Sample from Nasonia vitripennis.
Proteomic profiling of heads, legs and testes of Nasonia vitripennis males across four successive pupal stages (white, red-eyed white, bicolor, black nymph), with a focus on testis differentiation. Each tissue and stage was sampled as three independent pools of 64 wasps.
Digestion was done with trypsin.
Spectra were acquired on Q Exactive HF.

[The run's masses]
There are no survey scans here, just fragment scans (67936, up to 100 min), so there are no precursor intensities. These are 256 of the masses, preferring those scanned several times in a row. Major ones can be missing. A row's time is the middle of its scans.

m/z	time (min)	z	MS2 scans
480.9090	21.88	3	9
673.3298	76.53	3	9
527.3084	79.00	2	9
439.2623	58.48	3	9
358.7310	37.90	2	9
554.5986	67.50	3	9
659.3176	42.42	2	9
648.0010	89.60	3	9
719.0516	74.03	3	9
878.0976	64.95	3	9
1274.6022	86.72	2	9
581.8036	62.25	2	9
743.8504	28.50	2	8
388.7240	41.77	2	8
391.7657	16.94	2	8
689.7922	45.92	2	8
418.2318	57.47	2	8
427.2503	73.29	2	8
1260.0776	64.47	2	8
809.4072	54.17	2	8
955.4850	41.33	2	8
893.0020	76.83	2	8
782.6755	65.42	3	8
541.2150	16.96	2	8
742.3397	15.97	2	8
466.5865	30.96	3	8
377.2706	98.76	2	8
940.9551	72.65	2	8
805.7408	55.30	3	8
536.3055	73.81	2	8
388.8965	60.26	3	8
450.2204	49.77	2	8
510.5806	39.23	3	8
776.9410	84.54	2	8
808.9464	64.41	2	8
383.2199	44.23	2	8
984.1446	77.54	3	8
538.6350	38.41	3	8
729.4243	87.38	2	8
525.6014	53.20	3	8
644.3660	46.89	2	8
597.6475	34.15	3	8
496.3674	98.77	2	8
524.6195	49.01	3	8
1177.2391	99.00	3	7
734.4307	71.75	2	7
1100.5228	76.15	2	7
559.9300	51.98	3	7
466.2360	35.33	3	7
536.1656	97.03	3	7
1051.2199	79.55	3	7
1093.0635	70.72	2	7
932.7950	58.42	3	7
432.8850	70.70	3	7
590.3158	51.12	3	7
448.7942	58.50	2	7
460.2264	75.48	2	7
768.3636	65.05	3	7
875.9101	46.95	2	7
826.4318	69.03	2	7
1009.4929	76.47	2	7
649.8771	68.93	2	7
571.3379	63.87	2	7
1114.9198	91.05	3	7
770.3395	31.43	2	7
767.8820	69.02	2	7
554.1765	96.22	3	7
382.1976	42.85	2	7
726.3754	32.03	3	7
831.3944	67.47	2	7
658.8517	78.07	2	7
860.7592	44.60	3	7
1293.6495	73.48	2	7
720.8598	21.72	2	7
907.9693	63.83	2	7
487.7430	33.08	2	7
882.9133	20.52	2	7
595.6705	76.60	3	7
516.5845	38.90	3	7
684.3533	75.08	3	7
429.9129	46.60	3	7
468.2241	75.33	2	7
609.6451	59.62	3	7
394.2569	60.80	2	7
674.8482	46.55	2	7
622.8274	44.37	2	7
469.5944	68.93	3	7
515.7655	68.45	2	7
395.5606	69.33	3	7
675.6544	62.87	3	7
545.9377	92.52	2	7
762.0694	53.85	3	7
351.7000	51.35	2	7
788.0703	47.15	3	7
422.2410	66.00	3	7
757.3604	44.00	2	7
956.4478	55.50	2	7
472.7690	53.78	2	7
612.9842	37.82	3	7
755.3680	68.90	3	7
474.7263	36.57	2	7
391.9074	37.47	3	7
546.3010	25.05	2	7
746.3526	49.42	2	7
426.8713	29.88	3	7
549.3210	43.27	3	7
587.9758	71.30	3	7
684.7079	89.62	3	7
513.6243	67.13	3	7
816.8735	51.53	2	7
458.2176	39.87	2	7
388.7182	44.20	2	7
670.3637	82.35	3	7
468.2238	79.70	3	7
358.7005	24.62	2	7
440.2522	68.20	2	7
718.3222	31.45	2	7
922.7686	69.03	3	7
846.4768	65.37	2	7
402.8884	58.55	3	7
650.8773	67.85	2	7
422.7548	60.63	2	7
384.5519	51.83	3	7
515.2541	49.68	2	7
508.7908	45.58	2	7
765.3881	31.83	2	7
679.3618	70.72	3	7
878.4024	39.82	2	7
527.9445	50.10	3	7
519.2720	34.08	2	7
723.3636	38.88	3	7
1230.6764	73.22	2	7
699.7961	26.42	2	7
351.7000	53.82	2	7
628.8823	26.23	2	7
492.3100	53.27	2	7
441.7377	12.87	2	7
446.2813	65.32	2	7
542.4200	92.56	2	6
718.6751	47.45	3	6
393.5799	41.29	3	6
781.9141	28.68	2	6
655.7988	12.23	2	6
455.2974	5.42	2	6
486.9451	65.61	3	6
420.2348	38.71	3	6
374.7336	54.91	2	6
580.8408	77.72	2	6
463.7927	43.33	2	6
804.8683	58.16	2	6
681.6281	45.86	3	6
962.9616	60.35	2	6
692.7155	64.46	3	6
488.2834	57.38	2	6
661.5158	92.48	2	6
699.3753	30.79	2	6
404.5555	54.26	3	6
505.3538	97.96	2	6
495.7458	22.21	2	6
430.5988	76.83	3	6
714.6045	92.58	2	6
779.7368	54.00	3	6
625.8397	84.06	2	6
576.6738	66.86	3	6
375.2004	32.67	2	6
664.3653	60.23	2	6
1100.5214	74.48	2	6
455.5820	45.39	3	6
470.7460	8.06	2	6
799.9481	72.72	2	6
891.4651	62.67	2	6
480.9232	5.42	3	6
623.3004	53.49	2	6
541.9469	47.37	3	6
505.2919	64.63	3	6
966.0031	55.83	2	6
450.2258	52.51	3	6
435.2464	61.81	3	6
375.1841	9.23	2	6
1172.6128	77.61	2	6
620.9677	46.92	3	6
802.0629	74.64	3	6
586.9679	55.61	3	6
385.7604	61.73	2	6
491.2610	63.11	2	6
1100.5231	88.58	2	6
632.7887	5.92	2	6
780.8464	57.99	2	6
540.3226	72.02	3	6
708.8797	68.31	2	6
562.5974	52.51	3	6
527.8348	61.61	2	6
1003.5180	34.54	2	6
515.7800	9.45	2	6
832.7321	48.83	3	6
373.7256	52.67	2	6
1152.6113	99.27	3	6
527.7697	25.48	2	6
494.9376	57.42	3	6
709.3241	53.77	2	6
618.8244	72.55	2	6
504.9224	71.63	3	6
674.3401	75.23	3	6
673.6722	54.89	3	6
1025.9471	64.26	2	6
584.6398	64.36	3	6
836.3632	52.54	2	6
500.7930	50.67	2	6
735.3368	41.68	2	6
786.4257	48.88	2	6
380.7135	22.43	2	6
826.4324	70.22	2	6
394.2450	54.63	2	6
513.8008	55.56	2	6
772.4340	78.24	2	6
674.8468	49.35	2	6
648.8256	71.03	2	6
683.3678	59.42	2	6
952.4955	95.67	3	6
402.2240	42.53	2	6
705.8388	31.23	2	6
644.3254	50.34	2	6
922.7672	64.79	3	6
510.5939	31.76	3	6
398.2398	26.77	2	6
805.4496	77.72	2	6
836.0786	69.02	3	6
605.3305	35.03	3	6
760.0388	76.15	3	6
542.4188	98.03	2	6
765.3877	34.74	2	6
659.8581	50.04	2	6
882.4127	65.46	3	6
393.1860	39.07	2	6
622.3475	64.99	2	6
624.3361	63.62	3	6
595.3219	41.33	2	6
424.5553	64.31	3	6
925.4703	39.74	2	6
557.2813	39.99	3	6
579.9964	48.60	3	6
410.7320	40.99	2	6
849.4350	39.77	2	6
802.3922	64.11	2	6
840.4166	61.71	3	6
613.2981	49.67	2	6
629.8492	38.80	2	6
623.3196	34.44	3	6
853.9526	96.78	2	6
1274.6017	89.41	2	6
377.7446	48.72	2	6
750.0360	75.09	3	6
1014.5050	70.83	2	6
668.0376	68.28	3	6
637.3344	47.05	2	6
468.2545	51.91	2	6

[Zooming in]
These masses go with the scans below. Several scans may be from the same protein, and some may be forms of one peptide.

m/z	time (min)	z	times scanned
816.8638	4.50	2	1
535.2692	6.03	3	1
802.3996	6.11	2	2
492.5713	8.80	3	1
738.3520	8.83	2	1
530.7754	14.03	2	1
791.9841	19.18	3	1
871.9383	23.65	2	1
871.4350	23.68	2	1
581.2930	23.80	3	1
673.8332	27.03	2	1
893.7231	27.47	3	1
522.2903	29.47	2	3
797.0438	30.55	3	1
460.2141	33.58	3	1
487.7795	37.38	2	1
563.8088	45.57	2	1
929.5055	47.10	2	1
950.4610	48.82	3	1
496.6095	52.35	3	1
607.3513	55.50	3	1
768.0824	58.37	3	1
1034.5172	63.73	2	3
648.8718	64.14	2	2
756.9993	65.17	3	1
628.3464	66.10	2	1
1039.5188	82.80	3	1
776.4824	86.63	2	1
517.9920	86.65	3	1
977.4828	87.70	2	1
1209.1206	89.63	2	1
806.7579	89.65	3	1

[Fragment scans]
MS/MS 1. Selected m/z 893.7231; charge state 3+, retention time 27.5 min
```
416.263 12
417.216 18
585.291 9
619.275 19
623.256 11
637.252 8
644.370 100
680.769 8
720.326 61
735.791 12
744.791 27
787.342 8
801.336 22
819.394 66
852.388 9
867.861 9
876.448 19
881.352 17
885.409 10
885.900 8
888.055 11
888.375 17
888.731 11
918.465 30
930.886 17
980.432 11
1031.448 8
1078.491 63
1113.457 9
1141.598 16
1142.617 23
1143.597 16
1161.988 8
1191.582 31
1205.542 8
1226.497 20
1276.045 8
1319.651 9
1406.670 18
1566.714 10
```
Ions assigned: 417.216 [y3] | 619.275 [y5] | 637.252 [b10++] | 680.769 [b11++] | 720.326 [y6] | 735.791 [b12-H2O++] | 744.791 [b12++] | 801.336 [b13++] | 819.394 [y7] | 852.388 [y14++] | 881.352 [b14++] | 888.055 [precursor-NH3+++] | 918.465 [y8] | 930.886 [b15++] | 980.432 [b16++] | 1031.448 [y17++] | 1078.491 [y9] | 1113.457 [b9] | 1161.988 [y19++] | 1191.582 [y10] | 1226.497 [y20++] | 1276.045 [y21++] | 1319.651 [y11] | 1406.670 [y12] | 1566.714 [y13]
Likeliest peptide: KVEC(+57.02)TENDHC(+57.02)SQLC(+57.02)VVTSDNQR (firm)
Source protein: EGF-like domain-containing protein (A0A7M7QCQ8)

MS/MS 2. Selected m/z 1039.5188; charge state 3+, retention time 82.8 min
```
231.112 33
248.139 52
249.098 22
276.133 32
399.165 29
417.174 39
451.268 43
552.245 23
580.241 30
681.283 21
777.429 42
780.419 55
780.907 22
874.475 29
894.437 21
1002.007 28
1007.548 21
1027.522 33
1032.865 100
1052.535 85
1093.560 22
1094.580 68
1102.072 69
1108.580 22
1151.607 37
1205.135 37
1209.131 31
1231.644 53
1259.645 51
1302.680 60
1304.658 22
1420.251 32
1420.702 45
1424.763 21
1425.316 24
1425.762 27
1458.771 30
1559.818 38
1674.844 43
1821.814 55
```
Ions assigned: 248.139 [a2] | 276.133 [b2] | 417.174 [b4-NH3] | 451.268 [y3] | 580.241 [b5-NH3] | 681.283 [b6-NH3] | 780.419 [y6] | 1002.007 [y18++] | 1007.548 [y8] | 1052.535 [y19++] | 1093.560 [y20-NH3++] | 1094.580 [y9] | 1102.072 [y20++] | 1151.607 [y21++] | 1209.131 [y22++] | 1231.644 [y10] | 1259.645 [y23++] | 1302.680 [y11] | 1458.771 [y13] | 1559.818 [y14] | 1674.844 [y15]
Likeliest peptide: QFTGYTDVVTNTIDTGVAHSQVTLDYLR via the M+2 peak (firm)
Source protein: MICOS complex subunit (A0A7M7T6R7)

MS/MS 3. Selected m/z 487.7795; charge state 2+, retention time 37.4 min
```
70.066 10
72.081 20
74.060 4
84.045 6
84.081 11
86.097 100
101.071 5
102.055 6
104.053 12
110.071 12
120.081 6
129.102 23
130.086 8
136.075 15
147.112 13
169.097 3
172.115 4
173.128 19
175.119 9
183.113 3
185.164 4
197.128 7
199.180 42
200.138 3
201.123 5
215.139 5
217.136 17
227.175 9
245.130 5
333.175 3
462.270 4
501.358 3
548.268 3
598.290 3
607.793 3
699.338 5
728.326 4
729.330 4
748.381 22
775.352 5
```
Ions assigned: 84.045 [immonium Q-NH3] | 84.081 [immonium K-NH3] | 86.097 [immonium L/I] | 101.071 [immonium Q] | 129.102 [y1-H2O] | 130.086 [y1-NH3] | 147.112 [y1] | 199.180 [a2] | 200.138 [y2-H2O] | 201.123 [y2-NH3] | 227.175 [b2] | 548.268 [y5] | 748.381 [y7]
Likeliest peptide: LISLDQSAK (good)
Source protein: EGF-like domain-containing protein (A0A7M7QCQ8)

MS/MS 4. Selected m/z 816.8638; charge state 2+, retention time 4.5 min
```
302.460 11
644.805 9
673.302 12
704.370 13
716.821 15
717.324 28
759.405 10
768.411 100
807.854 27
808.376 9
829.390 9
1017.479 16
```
Ions assigned: 644.805 [y12++] | 673.302 [y13++] | 716.821 [y14++] | 807.854 [precursor-H2O++] | 829.390 [y7] | 1017.479 [y9]
Likeliest peptide: EASGPSSSTSSTQHNR (good)
Source protein: HTH La-type RNA-binding domain-containing protein (A0A7M7R1T2)

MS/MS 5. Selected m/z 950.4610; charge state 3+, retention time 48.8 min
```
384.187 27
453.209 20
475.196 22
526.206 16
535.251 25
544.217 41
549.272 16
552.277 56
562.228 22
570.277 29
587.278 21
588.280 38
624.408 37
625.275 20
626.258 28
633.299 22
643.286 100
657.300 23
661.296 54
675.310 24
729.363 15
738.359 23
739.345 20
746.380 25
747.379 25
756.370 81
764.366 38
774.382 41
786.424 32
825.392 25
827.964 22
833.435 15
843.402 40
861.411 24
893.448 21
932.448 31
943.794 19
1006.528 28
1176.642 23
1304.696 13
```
Ions assigned: 535.251 [b9++] | 587.278 [b5] | 588.280 [b5 13C] | 657.300 [b11++] | 746.380 [y7-H2O] | 747.379 [y7-NH3] | 764.366 [b7-NH3] | 893.448 [y8] | 943.794 [precursor-H2O+++] | 1006.528 [y9] | 1176.642 [y11] | 1304.696 [y12]
Likeliest peptide: AETREPPC(+57.02)KEN(+0.98)TEQGILEQGFGTVR via the M+2 peak (fair) / AETREPPC(+57.02)KENTEQGILEQGFGTVR via the M+3 peak (speculative)
Source protein: MICOS complex subunit (A0A7M7T6R7)

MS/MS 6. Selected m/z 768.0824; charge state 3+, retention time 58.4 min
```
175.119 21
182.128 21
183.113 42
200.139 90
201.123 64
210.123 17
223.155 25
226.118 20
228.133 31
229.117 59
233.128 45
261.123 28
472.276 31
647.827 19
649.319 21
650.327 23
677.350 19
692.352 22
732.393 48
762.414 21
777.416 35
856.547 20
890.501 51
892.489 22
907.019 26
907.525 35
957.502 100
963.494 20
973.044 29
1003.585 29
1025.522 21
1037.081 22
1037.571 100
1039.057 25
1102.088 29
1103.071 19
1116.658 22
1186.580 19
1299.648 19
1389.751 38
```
Ions assigned: 201.123 [a2] | 229.117 [b2] | 261.123 [y2-NH3] | 649.319 [y5] | 650.327 [b11++] | 762.414 [precursor-NH3+++] | 777.416 [y6] | 890.501 [y7] | 973.044 [y16++] | 1003.585 [y8] | 1037.571 [y17++] | 1102.088 [y18++] | 1116.658 [y9] | 1186.580 [b10] | 1299.648 [b11]
Likeliest peptide: VEESTLRQENLLLKEEIMK (good)
Source protein: MSP domain-containing protein (100114006, A0A7M7G1Q1)
Probably mixed in: QVPYPVKVPVHVPQPYPVEK, 3+, precursor 767.44. Ions: 228.133 [b2] | 472.276 [y4] | 732.393 [y6] | 957.502 [y8] | 1389.751 [y12]

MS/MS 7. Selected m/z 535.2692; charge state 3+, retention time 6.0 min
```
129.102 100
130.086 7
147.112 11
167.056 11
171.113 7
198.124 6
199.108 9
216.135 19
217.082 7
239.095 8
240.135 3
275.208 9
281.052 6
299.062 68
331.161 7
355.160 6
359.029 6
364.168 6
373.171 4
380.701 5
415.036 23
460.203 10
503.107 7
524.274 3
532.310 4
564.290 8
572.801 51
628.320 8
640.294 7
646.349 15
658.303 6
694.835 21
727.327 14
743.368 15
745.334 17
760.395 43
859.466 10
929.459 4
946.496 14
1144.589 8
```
Ions assigned: 129.102 [y1-H2O] | 130.086 [y1-NH3] | 147.112 [y1] | 198.124 [b2-H2O] | 199.108 [b2-NH3] | 216.135 [b2] | 275.208 [y2] | 331.161 [b3] | 364.168 [b7-H2O++] | 373.171 [b7++] | 380.701 [y6++] | 460.203 [b4] | 524.274 [y9++] | 532.310 [y4] | 564.290 [y10-NH3++] | 572.801 [y10++] | 628.320 [y11-H2O++] | 640.294 [b6-H2O] | 646.349 [y5] | 658.303 [b6] | 694.835 [y12++] | 727.327 [b7-H2O] | 743.368 [y6-NH3] | 745.334 [b7] | 760.395 [y6] | 859.466 [y7] | 929.459 [y8-NH3] | 946.496 [y8] | 1144.589 [y10]
Likeliest peptide: SKDEPTSVNNEQKK (firm)
Source protein: MICOS complex subunit (A0A7M7T6R7)

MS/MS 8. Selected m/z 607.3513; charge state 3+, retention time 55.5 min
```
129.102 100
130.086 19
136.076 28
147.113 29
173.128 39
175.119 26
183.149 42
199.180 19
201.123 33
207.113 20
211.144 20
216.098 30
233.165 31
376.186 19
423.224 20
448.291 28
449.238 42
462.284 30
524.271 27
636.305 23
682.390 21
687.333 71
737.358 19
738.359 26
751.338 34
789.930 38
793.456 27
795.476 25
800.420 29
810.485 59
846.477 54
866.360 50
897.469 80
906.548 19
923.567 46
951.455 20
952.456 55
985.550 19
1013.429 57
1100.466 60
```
Ions assigned: 129.102 [y1-H2O] | 130.086 [y1-NH3] | 136.076 [immonium Y] | 147.113 [y1] | 183.149 [LP-CO internal] | 211.144 [LP internal] | 423.224 [y3] | 449.238 [y7++] | 462.284 [b8++] | 524.271 [y4] | 687.333 [y5] | 789.930 [y13++] | 793.456 [b7-NH3] | 800.420 [y6] | 810.485 [b7] | 846.477 [y14++] | 897.469 [y7] | 906.548 [b8-NH3] | 923.567 [b8]
Likeliest peptide: KLVRPSELPIYTFEK (firm)
Source protein: MICOS complex subunit (A0A7M7T6R7)
Probably mixed in: ISFDDNAEFR, 2+, precursor 607.28. Ions: 175.119 [y1] | 201.123 [b2] | 636.305 [y5] | 751.338 [y6] | 866.360 [y7] | 1013.429 [y8] | 1100.466 [y9]

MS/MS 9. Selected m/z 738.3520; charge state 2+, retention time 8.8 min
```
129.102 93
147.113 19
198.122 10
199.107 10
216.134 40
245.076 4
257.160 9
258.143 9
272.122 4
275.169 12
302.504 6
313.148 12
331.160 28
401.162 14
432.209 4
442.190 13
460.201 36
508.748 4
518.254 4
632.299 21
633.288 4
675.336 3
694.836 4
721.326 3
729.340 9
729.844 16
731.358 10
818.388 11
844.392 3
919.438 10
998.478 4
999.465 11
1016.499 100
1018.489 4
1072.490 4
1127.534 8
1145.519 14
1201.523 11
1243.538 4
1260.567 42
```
Against scan 7, this peptide measures about 128.10 Da lighter. Recurring here: that scan's b2, b3, b4 and y1. Shifted by that mass: that scan's y5 to 518.254 (y4 here), y6 to 632.299 (y5 here), y7 to 731.358 (y6 here), y8 to 818.388 (y7 here), y10 to 1016.499 (y9 here).
Ions assigned: 129.102 [y1-H2O] | 147.113 [y1] | 198.122 [b2-H2O] | 199.107 [b2-NH3] | 216.134 [b2] | 245.076 [DE internal] | 257.160 [y2-H2O] | 258.143 [y2-NH3] | 275.169 [y2] | 313.148 [b3-H2O] | 331.160 [b3] | 432.209 [a4] | 442.190 [b4-H2O] | 460.201 [b4] | 508.748 [y9++] | 518.254 [y4] | 632.299 [y5] | 694.836 [y12++] | 729.340 [precursor-H2O++] | 729.844 [precursor-NH3++] | 731.358 [y6] | 818.388 [y7] | 844.392 [b8] | 919.438 [y8] | 998.478 [y9-H2O] | 999.465 [y9-NH3] | 1016.499 [y9] | 1072.490 [b10] | 1127.534 [y10-H2O] | 1145.519 [y10] | 1201.523 [b11] | 1243.538 [y11-NH3] | 1260.567 [y11]
Likeliest peptide: SKDEPTSVNNEQK (firm)
Source protein: MICOS complex subunit (A0A7M7T6R7)

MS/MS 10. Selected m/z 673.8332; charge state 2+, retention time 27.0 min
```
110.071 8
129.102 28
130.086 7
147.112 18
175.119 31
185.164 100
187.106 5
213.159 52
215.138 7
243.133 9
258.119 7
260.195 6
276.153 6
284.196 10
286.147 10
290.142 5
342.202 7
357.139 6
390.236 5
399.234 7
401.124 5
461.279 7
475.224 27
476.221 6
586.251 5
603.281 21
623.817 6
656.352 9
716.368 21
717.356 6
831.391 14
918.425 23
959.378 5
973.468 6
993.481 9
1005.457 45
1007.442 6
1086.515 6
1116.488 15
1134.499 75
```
Ions assigned: 175.119 [y1] | 185.164 [a2] | 213.159 [b2] | 215.138 [IE-CO internal] | 243.133 [IE internal] | 290.142 [y2] | 342.202 [b3] | 475.224 [y4] | 586.251 [y5-NH3] | 603.281 [y5] | 716.368 [y6] | 831.391 [y7] | 918.425 [y8] | 1005.457 [y9] | 1116.488 [y10-H2O] | 1134.499 [y10]
Likeliest peptide: VIESSDLQGQDR (firm)
Source protein: EGF-like domain-containing protein (A0A7M7QCQ8)

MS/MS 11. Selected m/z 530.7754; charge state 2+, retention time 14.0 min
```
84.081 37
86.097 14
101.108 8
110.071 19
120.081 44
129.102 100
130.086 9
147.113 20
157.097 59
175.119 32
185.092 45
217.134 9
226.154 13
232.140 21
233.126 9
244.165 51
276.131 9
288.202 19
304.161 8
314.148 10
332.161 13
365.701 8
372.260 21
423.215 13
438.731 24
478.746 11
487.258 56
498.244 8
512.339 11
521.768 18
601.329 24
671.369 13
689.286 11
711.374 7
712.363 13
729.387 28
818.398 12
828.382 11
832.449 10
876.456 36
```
Ions assigned: 84.081 [immonium K-NH3] | 101.108 [immonium K] | 120.081 [immonium F] | 129.102 [y1-H2O] | 130.086 [y1-NH3] | 147.113 [y1] | 157.097 [a2] | 185.092 [b2] | 226.154 [y2-H2O] | 244.165 [y2] | 314.148 [b3-H2O] | 332.161 [b3] | 372.260 [y3] | 438.731 [y7++] | 478.746 [y8-NH3++] | 487.258 [y8++] | 521.768 [precursor-H2O++] | 601.329 [y5] | 689.286 [b6] | 711.374 [y6-H2O] | 712.363 [y6-NH3] | 729.387 [y6] | 876.456 [y7]
Likeliest peptide: SPFQNDKPK (firm)
Source protein: MICOS complex subunit (A0A7M7T6R7)

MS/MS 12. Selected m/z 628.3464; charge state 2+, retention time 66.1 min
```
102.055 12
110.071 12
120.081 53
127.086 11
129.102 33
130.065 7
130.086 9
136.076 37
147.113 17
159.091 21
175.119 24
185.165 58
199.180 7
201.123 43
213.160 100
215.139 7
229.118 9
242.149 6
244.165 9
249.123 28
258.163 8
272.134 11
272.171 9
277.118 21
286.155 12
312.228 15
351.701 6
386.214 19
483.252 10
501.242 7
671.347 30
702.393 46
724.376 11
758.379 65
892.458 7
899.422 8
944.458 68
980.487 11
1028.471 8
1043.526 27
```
Ions assigned: 159.091 [immonium W] | 175.119 [y1] | 185.165 [a2] | 201.123 [LD-CO internal] | 213.160 [b2] | 229.118 [LD internal] | 272.171 [y2] | 286.155 [VW internal] | 312.228 [b3] | 386.214 [y3] | 501.242 [y4] | 671.347 [y6] | 758.379 [y7] | 944.458 [y8] | 1043.526 [y9]
Likeliest peptide: VLVWSGLDNPR (firm)
Source protein: EGF-like domain-containing protein (A0A7M7QCQ8)

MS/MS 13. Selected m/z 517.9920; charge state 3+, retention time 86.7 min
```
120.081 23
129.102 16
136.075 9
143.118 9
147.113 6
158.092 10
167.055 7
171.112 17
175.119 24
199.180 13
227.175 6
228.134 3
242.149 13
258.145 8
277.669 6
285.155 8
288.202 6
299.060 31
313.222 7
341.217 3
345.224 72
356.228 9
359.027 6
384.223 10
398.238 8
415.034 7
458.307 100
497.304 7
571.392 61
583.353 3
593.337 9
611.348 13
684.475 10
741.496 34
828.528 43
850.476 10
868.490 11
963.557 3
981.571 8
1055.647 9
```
Ions assigned: 143.118 [a2] | 158.092 [y1-NH3] | 171.112 [b2] | 175.119 [y1] | 199.180 [LI-CO internal] | 227.175 [LI internal] | 228.134 [GAV internal] | 242.149 [b3] | 258.145 [GLS internal] | 285.155 [GAVG internal] | 288.202 [y2] | 313.222 [a4] | 341.217 [b4] | 345.224 [y3] | 398.238 [b5] | 458.307 [y4] | 497.304 [b6] | 571.392 [y5] | 583.353 [a8] | 593.337 [b8-H2O] | 611.348 [b8] | 684.475 [y6] | 741.496 [y7] | 828.528 [y8] | 850.476 [b11-H2O] | 868.490 [b11] | 963.557 [b12-H2O] | 981.571 [b12] | 1055.647 [y11]
Likeliest peptide: IGAVGVGGLSGLILGLR (firm)
Source protein: MICOS complex subunit (A0A7M7T6R7)

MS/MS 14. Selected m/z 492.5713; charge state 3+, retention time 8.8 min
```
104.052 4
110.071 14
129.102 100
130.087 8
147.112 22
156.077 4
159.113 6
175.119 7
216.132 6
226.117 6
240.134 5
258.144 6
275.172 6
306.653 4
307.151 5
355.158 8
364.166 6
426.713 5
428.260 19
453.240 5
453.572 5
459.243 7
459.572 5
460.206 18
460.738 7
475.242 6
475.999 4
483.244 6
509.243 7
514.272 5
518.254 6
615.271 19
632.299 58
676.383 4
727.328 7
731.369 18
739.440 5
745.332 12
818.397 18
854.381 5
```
Same neutral mass as scan 9, in a different charge state and at about the same time. Recurring here: scan 9's b2, b4, y1, y2, y4, y5, y6 and y7.
Ions assigned: 129.102 [y1-H2O] | 130.087 [y1-NH3] | 147.112 [y1] | 216.132 [b2] | 258.144 [y2-NH3] | 275.172 [y2] | 364.166 [b7-H2O++] | 460.206 [b4] | 518.254 [y4] | 615.271 [y5-NH3] | 632.299 [y5] | 727.328 [b7-H2O] | 731.369 [y6] | 745.332 [b7] | 818.397 [y7]
Likeliest peptide: SKDEPTSVNNEQK (firm)
Source protein: MICOS complex subunit (A0A7M7T6R7)

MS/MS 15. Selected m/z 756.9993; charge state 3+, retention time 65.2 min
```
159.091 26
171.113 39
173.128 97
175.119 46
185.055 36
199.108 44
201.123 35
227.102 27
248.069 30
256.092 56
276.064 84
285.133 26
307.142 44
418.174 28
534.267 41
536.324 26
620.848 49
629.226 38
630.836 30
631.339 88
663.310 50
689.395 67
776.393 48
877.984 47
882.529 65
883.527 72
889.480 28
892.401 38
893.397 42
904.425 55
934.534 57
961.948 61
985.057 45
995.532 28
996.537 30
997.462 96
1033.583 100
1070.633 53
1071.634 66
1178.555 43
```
Ions assigned: 248.069 [a2] | 276.064 [b2] | 307.142 [y2] | 418.174 [y3-NH3] | 534.267 [y4] | 663.310 [y5] | 776.393 [y6] | 889.480 [y7] | 904.425 [y15++] | 961.948 [y16++] | 997.462 [y17++] | 1178.555 [y9]
Likeliest peptide: DC(+57.02)ADGSDELKC(+57.02)ELLEVQC(+57.02)K (firm)
Source protein: EGF-like domain-containing protein (A0A7M7QCQ8)

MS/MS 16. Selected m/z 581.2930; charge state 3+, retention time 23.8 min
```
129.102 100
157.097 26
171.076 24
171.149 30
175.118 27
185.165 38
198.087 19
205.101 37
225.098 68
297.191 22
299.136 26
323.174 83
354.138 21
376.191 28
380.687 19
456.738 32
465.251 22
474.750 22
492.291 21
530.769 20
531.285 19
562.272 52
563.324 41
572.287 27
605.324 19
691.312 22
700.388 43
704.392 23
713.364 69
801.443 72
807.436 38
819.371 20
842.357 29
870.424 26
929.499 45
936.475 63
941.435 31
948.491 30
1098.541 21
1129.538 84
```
Ions assigned: 175.118 [y1] | 198.087 [b3-H2O] | 297.191 [PAK internal] | 299.136 [b4-H2O] | 376.191 [y3] | 562.272 [y4] | 691.312 [y5] | 713.364 [y12++] | 819.371 [y6] | 1129.538 [y9]
Likeliest peptide: AGSTPAKPVNQEWSNR (good)
Source protein: C3H1-type domain-containing protein (A0A7M7Q8E1)

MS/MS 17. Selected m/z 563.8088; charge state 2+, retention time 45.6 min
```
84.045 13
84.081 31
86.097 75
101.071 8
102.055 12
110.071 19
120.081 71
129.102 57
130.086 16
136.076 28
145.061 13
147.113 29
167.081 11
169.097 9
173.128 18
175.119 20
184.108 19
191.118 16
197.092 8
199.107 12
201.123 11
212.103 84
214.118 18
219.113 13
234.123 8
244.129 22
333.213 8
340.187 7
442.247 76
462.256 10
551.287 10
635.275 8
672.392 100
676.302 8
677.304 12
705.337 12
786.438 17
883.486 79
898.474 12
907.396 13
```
Ions assigned: 84.045 [immonium E-H2O] | 84.081 [immonium K-NH3] | 86.097 [immonium L/I] | 102.055 [immonium E] | 129.102 [y1-H2O] | 130.086 [y1-NH3] | 145.061 [b2] | 147.113 [y1] | 184.108 [PN-CO internal] | 212.103 [PN internal] | 244.129 [b3] | 333.213 [y3] | 340.187 [PIE internal] | 442.247 [y8++] | 462.256 [y4] | 672.392 [y6] | 786.438 [y7] | 883.486 [y8]
Likeliest peptide: SGVPNPIESVK (firm)
Source protein: C3H1-type domain-containing protein (A0A7M7Q8E1)

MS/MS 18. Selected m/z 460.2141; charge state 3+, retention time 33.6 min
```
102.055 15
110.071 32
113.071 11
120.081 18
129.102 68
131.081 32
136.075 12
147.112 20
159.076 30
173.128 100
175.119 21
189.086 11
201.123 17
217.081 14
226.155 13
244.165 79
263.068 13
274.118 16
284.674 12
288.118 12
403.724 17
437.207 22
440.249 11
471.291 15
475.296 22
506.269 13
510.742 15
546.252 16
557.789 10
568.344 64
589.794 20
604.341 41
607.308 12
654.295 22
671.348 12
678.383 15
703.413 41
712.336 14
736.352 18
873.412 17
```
Ions assigned: 102.055 [immonium E] | 110.071 [immonium H] | 120.081 [immonium F] | 129.102 [y1-H2O] | 131.081 [a2] | 147.112 [y1] | 159.076 [b2] | 226.155 [y2-H2O] | 244.165 [y2] | 288.118 [b3] | 437.207 [y7++] | 510.742 [y8++] | 607.308 [y5] | 654.295 [y11++] | 736.352 [y6] | 873.412 [y7]
Likeliest peptide: ASEAFHEFSEPK (firm)
Source protein: MICOS complex subunit (A0A7M7T6R7)

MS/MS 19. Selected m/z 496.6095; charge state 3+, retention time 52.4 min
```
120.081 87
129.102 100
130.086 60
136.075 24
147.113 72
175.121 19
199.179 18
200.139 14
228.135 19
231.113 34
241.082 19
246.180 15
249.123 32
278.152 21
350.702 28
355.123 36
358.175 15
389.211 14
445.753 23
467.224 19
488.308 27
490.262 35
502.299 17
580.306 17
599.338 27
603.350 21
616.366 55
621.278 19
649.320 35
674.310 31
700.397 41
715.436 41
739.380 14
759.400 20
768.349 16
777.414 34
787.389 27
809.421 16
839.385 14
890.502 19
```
Relative to scan 6, the neutral mass is about 814.42 Da lighter. Shared peaks include scan 6's y5, y6 and y7.
Ions assigned: 129.102 [y1-H2O] | 130.086 [y1-NH3] | 147.113 [y1] | 241.082 [b2-NH3] | 278.152 [y2] | 355.123 [b3-NH3] | 389.211 [y6++] | 445.753 [y7++] | 467.224 [b4-H2O] | 502.299 [y8++] | 580.306 [b5-H2O] | 649.320 [y5] | 759.400 [y6-H2O] | 777.414 [y6] | 890.502 [y7]
Likeliest peptide: QENLLLKEEIMK (firm)
Source protein: MSP domain-containing protein (100114006, A0A7M7G1Q1)

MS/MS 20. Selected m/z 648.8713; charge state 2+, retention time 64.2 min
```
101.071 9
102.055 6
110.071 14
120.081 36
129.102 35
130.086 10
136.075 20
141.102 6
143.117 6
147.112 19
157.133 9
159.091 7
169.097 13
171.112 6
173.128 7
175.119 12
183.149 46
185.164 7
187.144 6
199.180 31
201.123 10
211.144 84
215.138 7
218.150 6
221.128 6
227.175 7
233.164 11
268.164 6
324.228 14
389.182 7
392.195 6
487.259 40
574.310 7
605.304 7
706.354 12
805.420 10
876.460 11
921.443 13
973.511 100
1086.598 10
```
Ions assigned: 129.102 [y1-H2O] | 130.086 [y1-NH3] | 141.102 [PA-CO internal] | 143.117 [AV-CO internal] | 147.112 [y1] | 169.097 [PA internal] | 171.112 [AV internal] | 173.128 [VT-CO internal] | 183.149 [a2] | 201.123 [VT internal] | 211.144 [b2] | 268.164 [PAV internal] | 324.228 [b3] | 392.195 [y4] | 487.259 [y10++] | 605.304 [y6] | 706.354 [y7] | 805.420 [y8] | 876.460 [y9] | 973.511 [y10] | 1086.598 [y11]
Likeliest peptide: LPIPAVTNVGGMK (firm)
Source protein: HTH La-type RNA-binding domain-containing protein (A0A7M7R1T2)

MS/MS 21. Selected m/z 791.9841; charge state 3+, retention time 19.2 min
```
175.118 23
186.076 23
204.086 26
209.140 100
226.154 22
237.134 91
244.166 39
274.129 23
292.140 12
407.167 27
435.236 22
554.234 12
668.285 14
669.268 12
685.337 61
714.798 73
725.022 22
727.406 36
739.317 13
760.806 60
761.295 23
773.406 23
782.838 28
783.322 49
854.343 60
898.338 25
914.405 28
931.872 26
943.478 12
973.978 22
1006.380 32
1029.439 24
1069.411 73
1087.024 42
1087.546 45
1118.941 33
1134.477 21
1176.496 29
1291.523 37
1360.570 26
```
Ions assigned: 209.140 [a2] | 226.154 [y2-H2O] | 237.134 [b2] | 244.166 [y2] | 668.285 [b6] | 739.317 [b7] | 760.806 [y12++] | 854.343 [b8] | 931.872 [y16++] | 1006.380 [y8] | 1069.411 [y18++] | 1118.941 [y19++] | 1134.477 [y9] | 1360.570 [y11]
Likeliest peptide: HVC(+57.02)DGVADC(+57.02)PEKDDEENC(+57.02)PK (firm)
Source protein: EGF-like domain-containing protein (A0A7M7QCQ8)

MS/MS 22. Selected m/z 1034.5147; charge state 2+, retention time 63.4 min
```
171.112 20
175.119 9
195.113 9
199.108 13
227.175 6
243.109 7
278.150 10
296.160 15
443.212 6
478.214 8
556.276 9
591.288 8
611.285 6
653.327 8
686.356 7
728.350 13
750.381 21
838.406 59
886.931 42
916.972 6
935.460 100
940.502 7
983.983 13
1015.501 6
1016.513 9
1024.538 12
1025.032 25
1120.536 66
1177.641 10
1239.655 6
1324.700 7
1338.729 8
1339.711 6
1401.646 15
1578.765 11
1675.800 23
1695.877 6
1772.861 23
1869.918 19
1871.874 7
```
Ions assigned: 171.112 [a2] | 175.119 [y1] | 195.113 [PP internal] | 199.108 [b2] | 278.150 [b3-H2O] | 296.160 [b3] | 556.276 [PPVFD internal] | 653.327 [PPPVFD internal] | 686.356 [y6] | 838.406 [y15++] | 886.931 [y16++] | 935.460 [y17++] | 983.983 [y18++] | 1120.536 [y10] | 1578.765 [y14] | 1675.800 [y15] | 1772.861 [y16] | 1869.918 [y17]
Likeliest peptide: TPPPPPVFDPSSYPTGQQR (good)
Source protein: HTH La-type RNA-binding domain-containing protein (A0A7M7R1T2)

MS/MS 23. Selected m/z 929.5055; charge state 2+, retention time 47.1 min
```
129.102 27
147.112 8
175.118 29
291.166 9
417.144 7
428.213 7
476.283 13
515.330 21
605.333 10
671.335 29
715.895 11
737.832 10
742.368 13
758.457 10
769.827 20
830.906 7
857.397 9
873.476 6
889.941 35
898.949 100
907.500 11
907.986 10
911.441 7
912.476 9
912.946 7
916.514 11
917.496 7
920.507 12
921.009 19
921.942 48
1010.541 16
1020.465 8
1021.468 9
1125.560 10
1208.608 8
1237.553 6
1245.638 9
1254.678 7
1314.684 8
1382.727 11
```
Ions assigned: 175.118 [y1] | 428.213 [b4] | 476.283 [y4] | 715.895 [y12++] | 920.507 [precursor-H2O++] | 921.009 [precursor-H2O++ 13C] | 1382.727 [b12]
Likeliest peptide: VAQEVTQLRVEESTLR (good)
Source protein: MSP domain-containing protein (100114006, A0A7M7G1Q1)

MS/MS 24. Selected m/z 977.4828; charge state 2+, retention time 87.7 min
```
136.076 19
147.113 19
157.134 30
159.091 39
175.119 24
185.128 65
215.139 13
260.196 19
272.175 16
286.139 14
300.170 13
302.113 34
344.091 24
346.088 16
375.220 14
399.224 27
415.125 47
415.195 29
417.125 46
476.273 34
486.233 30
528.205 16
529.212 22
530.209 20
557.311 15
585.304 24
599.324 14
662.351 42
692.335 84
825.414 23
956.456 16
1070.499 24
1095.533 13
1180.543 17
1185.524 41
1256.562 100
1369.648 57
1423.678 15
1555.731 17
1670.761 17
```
Ions assigned: 136.076 [immonium Y] | 147.113 [y1] | 157.134 [a2] | 159.091 [immonium W] | 185.128 [b2] | 260.196 [y2] | 272.175 [WL-CO internal] | 286.139 [AVD internal] | 300.170 [WL internal] | 302.113 [DW internal] | 375.220 [y3] | 399.224 [b4] | 415.195 [DWL internal] | 476.273 [y4] | 486.233 [DWLA internal] | 557.311 [a5] | 585.304 [b5] | 662.351 [y5] | 825.414 [y6] | 956.456 [y7] | 1070.499 [y8] | 1185.524 [y9] | 1256.562 [y10] | 1369.648 [y11] | 1555.731 [y12] | 1670.761 [y13]
Likeliest peptide: LAVDWLADNMYWTDLK (good)
Source protein: EGF-like domain-containing protein (A0A7M7QCQ8)

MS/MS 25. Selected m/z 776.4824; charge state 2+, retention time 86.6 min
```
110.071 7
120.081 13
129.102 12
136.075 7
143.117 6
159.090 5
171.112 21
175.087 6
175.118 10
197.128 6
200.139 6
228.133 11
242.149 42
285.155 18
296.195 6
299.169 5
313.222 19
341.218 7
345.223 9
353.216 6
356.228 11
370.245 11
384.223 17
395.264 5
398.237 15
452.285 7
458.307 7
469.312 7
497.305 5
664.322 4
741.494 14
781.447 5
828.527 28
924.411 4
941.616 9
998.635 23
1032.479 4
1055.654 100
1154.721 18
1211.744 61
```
The same neutral mass as scan 13, at another charge and at about the same time. Recurring here: that scan's b5, b6, y1, y3, y4, y7, y8 and y11.
Ions assigned: 143.117 [a2] | 171.112 [b2] | 175.118 [y1] | 228.133 [GAV internal] | 242.149 [b3] | 285.155 [GAVG internal] | 313.222 [a4] | 341.218 [b4] | 345.223 [y3] | 370.245 [a5] | 398.237 [b5] | 458.307 [y4] | 469.312 [a6] | 497.305 [b6] | 741.494 [y7] | 828.527 [y8] | 941.616 [y9] | 998.635 [y10] | 1055.654 [y11] | 1154.721 [y12] | 1211.744 [y13]
Likeliest peptide: IGAVGVGGLSGLILGLR (firm)
Source protein: MICOS complex subunit (A0A7M7T6R7)

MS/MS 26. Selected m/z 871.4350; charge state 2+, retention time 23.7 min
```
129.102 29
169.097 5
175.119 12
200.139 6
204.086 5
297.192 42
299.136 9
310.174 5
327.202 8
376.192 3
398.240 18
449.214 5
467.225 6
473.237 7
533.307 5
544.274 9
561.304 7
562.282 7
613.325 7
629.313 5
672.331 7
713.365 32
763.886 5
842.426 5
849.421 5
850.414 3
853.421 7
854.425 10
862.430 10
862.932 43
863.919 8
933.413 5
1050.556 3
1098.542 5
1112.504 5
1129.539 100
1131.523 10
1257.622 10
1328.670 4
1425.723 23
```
Same neutral mass as scan 16, in a different charge state and at about the same time. Recurring here: scan 16's y1, y3, y4, y9 and y12++.
Ions assigned: 169.097 [PA internal] | 175.119 [y1] | 200.139 [AK internal] | 297.192 [PAK internal] | 299.136 [b4-H2O] | 376.192 [y3] | 398.240 [TPAK internal] | 467.225 [b6-H2O] | 562.282 [y4] | 613.325 [b7] | 629.313 [y10++] | 713.365 [y12++] | 763.886 [y13++] | 862.430 [precursor-H2O++] | 862.932 [precursor-NH3++] | 933.413 [y7] | 1112.504 [y9-NH3] | 1129.539 [y9] | 1257.622 [y10] | 1328.670 [y11] | 1425.723 [y12]
Likeliest peptide: AGSTPAKPVNQEWSNR (firm)
Source protein: C3H1-type domain-containing protein (A0A7M7Q8E1)

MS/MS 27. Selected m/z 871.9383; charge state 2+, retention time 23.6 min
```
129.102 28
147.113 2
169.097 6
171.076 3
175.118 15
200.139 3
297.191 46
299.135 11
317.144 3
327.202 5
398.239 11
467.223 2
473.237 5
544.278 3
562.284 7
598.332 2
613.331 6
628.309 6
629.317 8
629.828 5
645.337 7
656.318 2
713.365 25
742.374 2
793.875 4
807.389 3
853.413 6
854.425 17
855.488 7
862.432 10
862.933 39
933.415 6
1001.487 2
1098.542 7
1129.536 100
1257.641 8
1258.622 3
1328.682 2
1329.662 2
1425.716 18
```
Ions assigned: 169.097 [PA internal] | 175.118 [y1] | 200.139 [AK internal] | 297.191 [PAK internal] | 299.135 [b4-H2O] | 317.144 [b4] | 398.239 [TPAK internal] | 467.223 [b6-H2O] | 613.331 [b7] | 629.317 [y10++] | 656.318 [y11-NH3++] | 713.365 [y12++] | 862.432 [precursor-H2O++] | 862.933 [precursor-H2O++ 13C] | 933.415 [y7] | 1129.536 [y9] | 1257.641 [y10] | 1328.682 [y11] | 1425.716 [y12]
Likeliest peptide: AGSTPAKPVNQEWSNR via the M+1 peak (good)
Source protein: C3H1-type domain-containing protein (A0A7M7Q8E1)

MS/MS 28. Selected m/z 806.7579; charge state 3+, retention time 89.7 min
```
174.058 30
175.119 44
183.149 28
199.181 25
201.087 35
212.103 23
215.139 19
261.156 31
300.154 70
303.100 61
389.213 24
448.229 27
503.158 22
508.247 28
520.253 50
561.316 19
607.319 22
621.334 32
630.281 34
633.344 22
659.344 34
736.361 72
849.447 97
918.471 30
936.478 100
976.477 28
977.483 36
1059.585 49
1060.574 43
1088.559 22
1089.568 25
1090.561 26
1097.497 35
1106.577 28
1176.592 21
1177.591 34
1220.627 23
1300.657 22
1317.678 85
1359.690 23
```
Ions assigned: 175.119 [y1] | 201.087 [b2] | 212.103 [PN internal] | 215.139 [IT internal] | 300.154 [b3] | 508.247 [y4] | 621.334 [y5] | 659.344 [y12++] | 736.361 [y6] | 849.447 [y7] | 918.471 [y8-H2O] | 936.478 [y8] | 1106.577 [y10] | 1220.627 [y11] | 1300.657 [y12-NH3] | 1317.678 [y12]
Likeliest peptide: EAVITEGLTWPNGLSIDLFADR via the M+1 peak (firm)
Source protein: EGF-like domain-containing protein (A0A7M7QCQ8)

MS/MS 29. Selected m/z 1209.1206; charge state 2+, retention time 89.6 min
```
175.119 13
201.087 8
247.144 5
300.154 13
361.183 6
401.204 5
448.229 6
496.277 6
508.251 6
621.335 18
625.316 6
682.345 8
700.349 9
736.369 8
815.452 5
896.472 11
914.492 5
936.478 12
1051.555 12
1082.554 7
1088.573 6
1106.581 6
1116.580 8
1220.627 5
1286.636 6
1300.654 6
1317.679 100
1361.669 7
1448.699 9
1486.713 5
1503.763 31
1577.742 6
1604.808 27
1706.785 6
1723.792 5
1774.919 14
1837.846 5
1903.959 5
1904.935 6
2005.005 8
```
Ions assigned: 175.119 [y1] | 201.087 [b2] | 300.154 [b3] | 361.183 [y3] | 401.204 [ITEG internal] | 496.277 [b5-H2O] | 508.251 [y4] | 621.335 [y5] | 625.316 [b6-H2O] | 682.345 [b7-H2O] | 700.349 [b7] | 736.369 [y6] | 896.472 [b9-H2O] | 914.492 [b9] | 936.478 [y8] | 1082.554 [b10-H2O] | 1088.573 [y10-H2O] | 1106.581 [y10] | 1220.627 [y11] | 1300.654 [y12-NH3] | 1317.679 [y12] | 1503.763 [y13] | 1604.808 [y14] | 1774.919 [y16] | 1903.959 [y17] | 2005.005 [y18]
Likeliest peptide: EAVITEGLTWPNGLSIDLFADR (firm)
Source protein: EGF-like domain-containing protein (A0A7M7QCQ8)

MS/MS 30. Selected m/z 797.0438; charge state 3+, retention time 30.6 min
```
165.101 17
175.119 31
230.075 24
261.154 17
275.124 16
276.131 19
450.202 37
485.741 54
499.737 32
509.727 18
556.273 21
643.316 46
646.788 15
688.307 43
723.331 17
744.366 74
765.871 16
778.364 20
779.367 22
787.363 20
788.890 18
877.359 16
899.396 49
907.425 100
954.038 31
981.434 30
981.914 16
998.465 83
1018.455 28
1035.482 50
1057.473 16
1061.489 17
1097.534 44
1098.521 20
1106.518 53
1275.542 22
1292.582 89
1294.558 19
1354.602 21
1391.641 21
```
Ions assigned: 261.154 [y2] | 276.131 [b2] | 450.202 [b4] | 499.737 [b9++] | 509.727 [y9-NH3++] | 556.273 [y5] | 643.316 [y6] | 646.788 [y12++] | 688.307 [b6] | 744.366 [y7] | 899.396 [b8] | 907.425 [y8] | 981.434 [b9-NH3] | 998.465 [b9] | 1018.455 [y9-NH3] | 1035.482 [y9] | 1097.534 [b10] | 1106.518 [y10] | 1275.542 [y12-NH3] | 1292.582 [y12] | 1391.641 [y13]
Likeliest peptide: FQSSHTPNVVGEAQYTSSHANK (firm)
Source protein: HTH La-type RNA-binding domain-containing protein (A0A7M7R1T2)

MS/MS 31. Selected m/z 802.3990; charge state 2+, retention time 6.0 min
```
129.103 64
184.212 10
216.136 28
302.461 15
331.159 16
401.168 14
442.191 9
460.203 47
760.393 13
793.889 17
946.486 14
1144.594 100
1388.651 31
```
The same neutral mass as scan 7, at another charge and at about the same time. Recurring here: scan 7's b2, b3, b4, y6, y8 and y10.
Ions assigned: 129.103 [y1-H2O] | 216.136 [b2] | 331.159 [b3] | 442.191 [b4-H2O] | 460.203 [b4] | 760.393 [y6] | 793.889 [precursor-NH3++] | 946.486 [y8] | 1144.594 [y10] | 1388.651 [y12]
Likeliest peptide: SKDEPTSVNNEQKK (good)
Source protein: MICOS complex subunit (A0A7M7T6R7)

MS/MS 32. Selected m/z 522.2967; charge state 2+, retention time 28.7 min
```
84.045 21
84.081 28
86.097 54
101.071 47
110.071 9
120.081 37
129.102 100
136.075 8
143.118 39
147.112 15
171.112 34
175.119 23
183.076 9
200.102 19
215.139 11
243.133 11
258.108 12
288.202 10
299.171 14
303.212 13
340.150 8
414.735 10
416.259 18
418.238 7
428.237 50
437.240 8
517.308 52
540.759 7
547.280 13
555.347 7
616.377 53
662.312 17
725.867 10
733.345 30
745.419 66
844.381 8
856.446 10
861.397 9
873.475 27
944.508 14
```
Ions assigned: 84.045 [immonium E-H2O] | 86.097 [immonium L/I] | 101.071 [immonium Q] | 143.118 [a2] | 171.112 [b2] | 175.119 [y1] | 200.102 [AQ internal] | 258.108 [QE internal] | 288.202 [y2] | 299.171 [b3] | 416.259 [y3] | 428.237 [y7-H2O++] | 437.240 [y7++] | 517.308 [y4] | 616.377 [y5] | 745.419 [y6] | 856.446 [y7-NH3] | 873.475 [y7] | 944.508 [y8]
Likeliest peptide: VAQEVTQLR (firm)
Source protein: MSP domain-containing protein (100114006, A0A7M7G1Q1)
Probably mixed in: IKELAFQADEDRK, 3+, precursor 521.61. Ions: 147.112 [y1] | 303.212 [y2] | 418.238 [y3] | 547.280 [y4] | 555.347 [b5] | 662.312 [y5] | 733.345 [y6]

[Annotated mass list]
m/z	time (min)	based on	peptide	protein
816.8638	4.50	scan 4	EASGPSSSTSSTQHNR	HTH La-type RNA-binding domain-containing protein (A0A7M7R1T2)
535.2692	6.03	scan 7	SKDEPTSVNNEQKK	MICOS complex subunit (A0A7M7T6R7)
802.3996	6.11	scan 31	SKDEPTSVNNEQKK	MICOS complex subunit (A0A7M7T6R7)
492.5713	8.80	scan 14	SKDEPTSVNNEQK	MICOS complex subunit (A0A7M7T6R7)
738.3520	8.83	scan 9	SKDEPTSVNNEQK	MICOS complex subunit (A0A7M7T6R7)
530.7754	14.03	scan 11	SPFQNDKPK	MICOS complex subunit (A0A7M7T6R7)
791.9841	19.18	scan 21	HVC(+57.02)DGVADC(+57.02)PEKDDEENC(+57.02)PK	EGF-like domain-containing protein (A0A7M7QCQ8)
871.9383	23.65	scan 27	AGSTPAKPVNQEWSNR via the M+1 peak	C3H1-type domain-containing protein (A0A7M7Q8E1)
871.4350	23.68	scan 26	AGSTPAKPVNQEWSNR	C3H1-type domain-containing protein (A0A7M7Q8E1)
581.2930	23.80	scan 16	AGSTPAKPVNQEWSNR	C3H1-type domain-containing protein (A0A7M7Q8E1)
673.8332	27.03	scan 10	VIESSDLQGQDR	EGF-like domain-containing protein (A0A7M7QCQ8)
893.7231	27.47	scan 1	KVEC(+57.02)TENDHC(+57.02)SQLC(+57.02)VVTSDNQR	EGF-like domain-containing protein (A0A7M7QCQ8)
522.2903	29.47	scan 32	VAQEVTQLR	MSP domain-containing protein (A0A7M7G1Q1)
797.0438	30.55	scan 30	FQSSHTPNVVGEAQYTSSHANK	HTH La-type RNA-binding domain-containing protein (A0A7M7R1T2)
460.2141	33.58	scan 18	ASEAFHEFSEPK	MICOS complex subunit (A0A7M7T6R7)
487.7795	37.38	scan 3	LISLDQSAK	EGF-like domain-containing protein (A0A7M7QCQ8)
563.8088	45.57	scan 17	SGVPNPIESVK	C3H1-type domain-containing protein (A0A7M7Q8E1)
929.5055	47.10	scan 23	VAQEVTQLRVEESTLR	MSP domain-containing protein (A0A7M7G1Q1)
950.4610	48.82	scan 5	AETREPPC(+57.02)KEN(+0.98)TEQGILEQGFGTVR via the M+2 peak (uncertain)	MICOS complex subunit (A0A7M7T6R7)
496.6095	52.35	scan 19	QENLLLKEEIMK	MSP domain-containing protein (A0A7M7G1Q1)
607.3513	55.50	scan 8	KLVRPSELPIYTFEK	MICOS complex subunit (A0A7M7T6R7)
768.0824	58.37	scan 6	VEESTLRQENLLLKEEIMK	MSP domain-containing protein (A0A7M7G1Q1)
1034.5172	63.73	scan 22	TPPPPPVFDPSSYPTGQQR	HTH La-type RNA-binding domain-containing protein (A0A7M7R1T2)
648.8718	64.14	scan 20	LPIPAVTNVGGMK	HTH La-type RNA-binding domain-containing protein (A0A7M7R1T2)
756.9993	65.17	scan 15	DC(+57.02)ADGSDELKC(+57.02)ELLEVQC(+57.02)K	EGF-like domain-containing protein (A0A7M7QCQ8)
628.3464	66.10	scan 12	VLVWSGLDNPR	EGF-like domain-containing protein (A0A7M7QCQ8)
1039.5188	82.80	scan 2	QFTGYTDVVTNTIDTGVAHSQVTLDYLR via the M+2 peak	MICOS complex subunit (A0A7M7T6R7)
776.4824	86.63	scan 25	IGAVGVGGLSGLILGLR	MICOS complex subunit (A0A7M7T6R7)
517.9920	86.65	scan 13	IGAVGVGGLSGLILGLR	MICOS complex subunit (A0A7M7T6R7)
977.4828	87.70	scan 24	LAVDWLADNMYWTDLK	EGF-like domain-containing protein (A0A7M7QCQ8)
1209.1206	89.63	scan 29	EAVITEGLTWPNGLSIDLFADR	EGF-like domain-containing protein (A0A7M7QCQ8)
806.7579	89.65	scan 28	EAVITEGLTWPNGLSIDLFADR via the M+1 peak	EGF-like domain-containing protein (A0A7M7QCQ8)

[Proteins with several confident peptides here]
- Scans 1, 3, 10, 12, 15, 21, 24, 28 and 29: 8 peptides of EGF-like domain-containing protein (A0A7M7QCQ8). These scans cover residues 395-413, 576-617, 998-1006, 1408-1418, 1451-1472, 1482-1493 and 1683-1698 of its 2107 residues.
- Scans 2, 5, 7, 8, 9, 11, 13, 14, 18, 25 and 31: 8 peptides of MICOS complex subunit (A0A7M7T6R7). These scans cover residues 67-119, 128-155, 164-180 and 274-294 of its 296 residues.
- Scans 4, 20, 22 and 30: 4 peptides of HTH La-type RNA-binding domain-containing protein (A0A7M7R1T2). These scans cover residues 261-273, 278-296, 451-472 and 518-533 of its 832 residues.
- Scans 6, 19, 23 and 32: 4 peptides of MSP domain-containing protein (100114006, A0A7M7G1Q1). These scans cover residues 182-209 of its 260 residues.
- Scans 16, 17, 26 and 27: 2 peptides of C3H1-type domain-containing protein (A0A7M7Q8E1). These scans cover residues 167-193 of its 548 residues.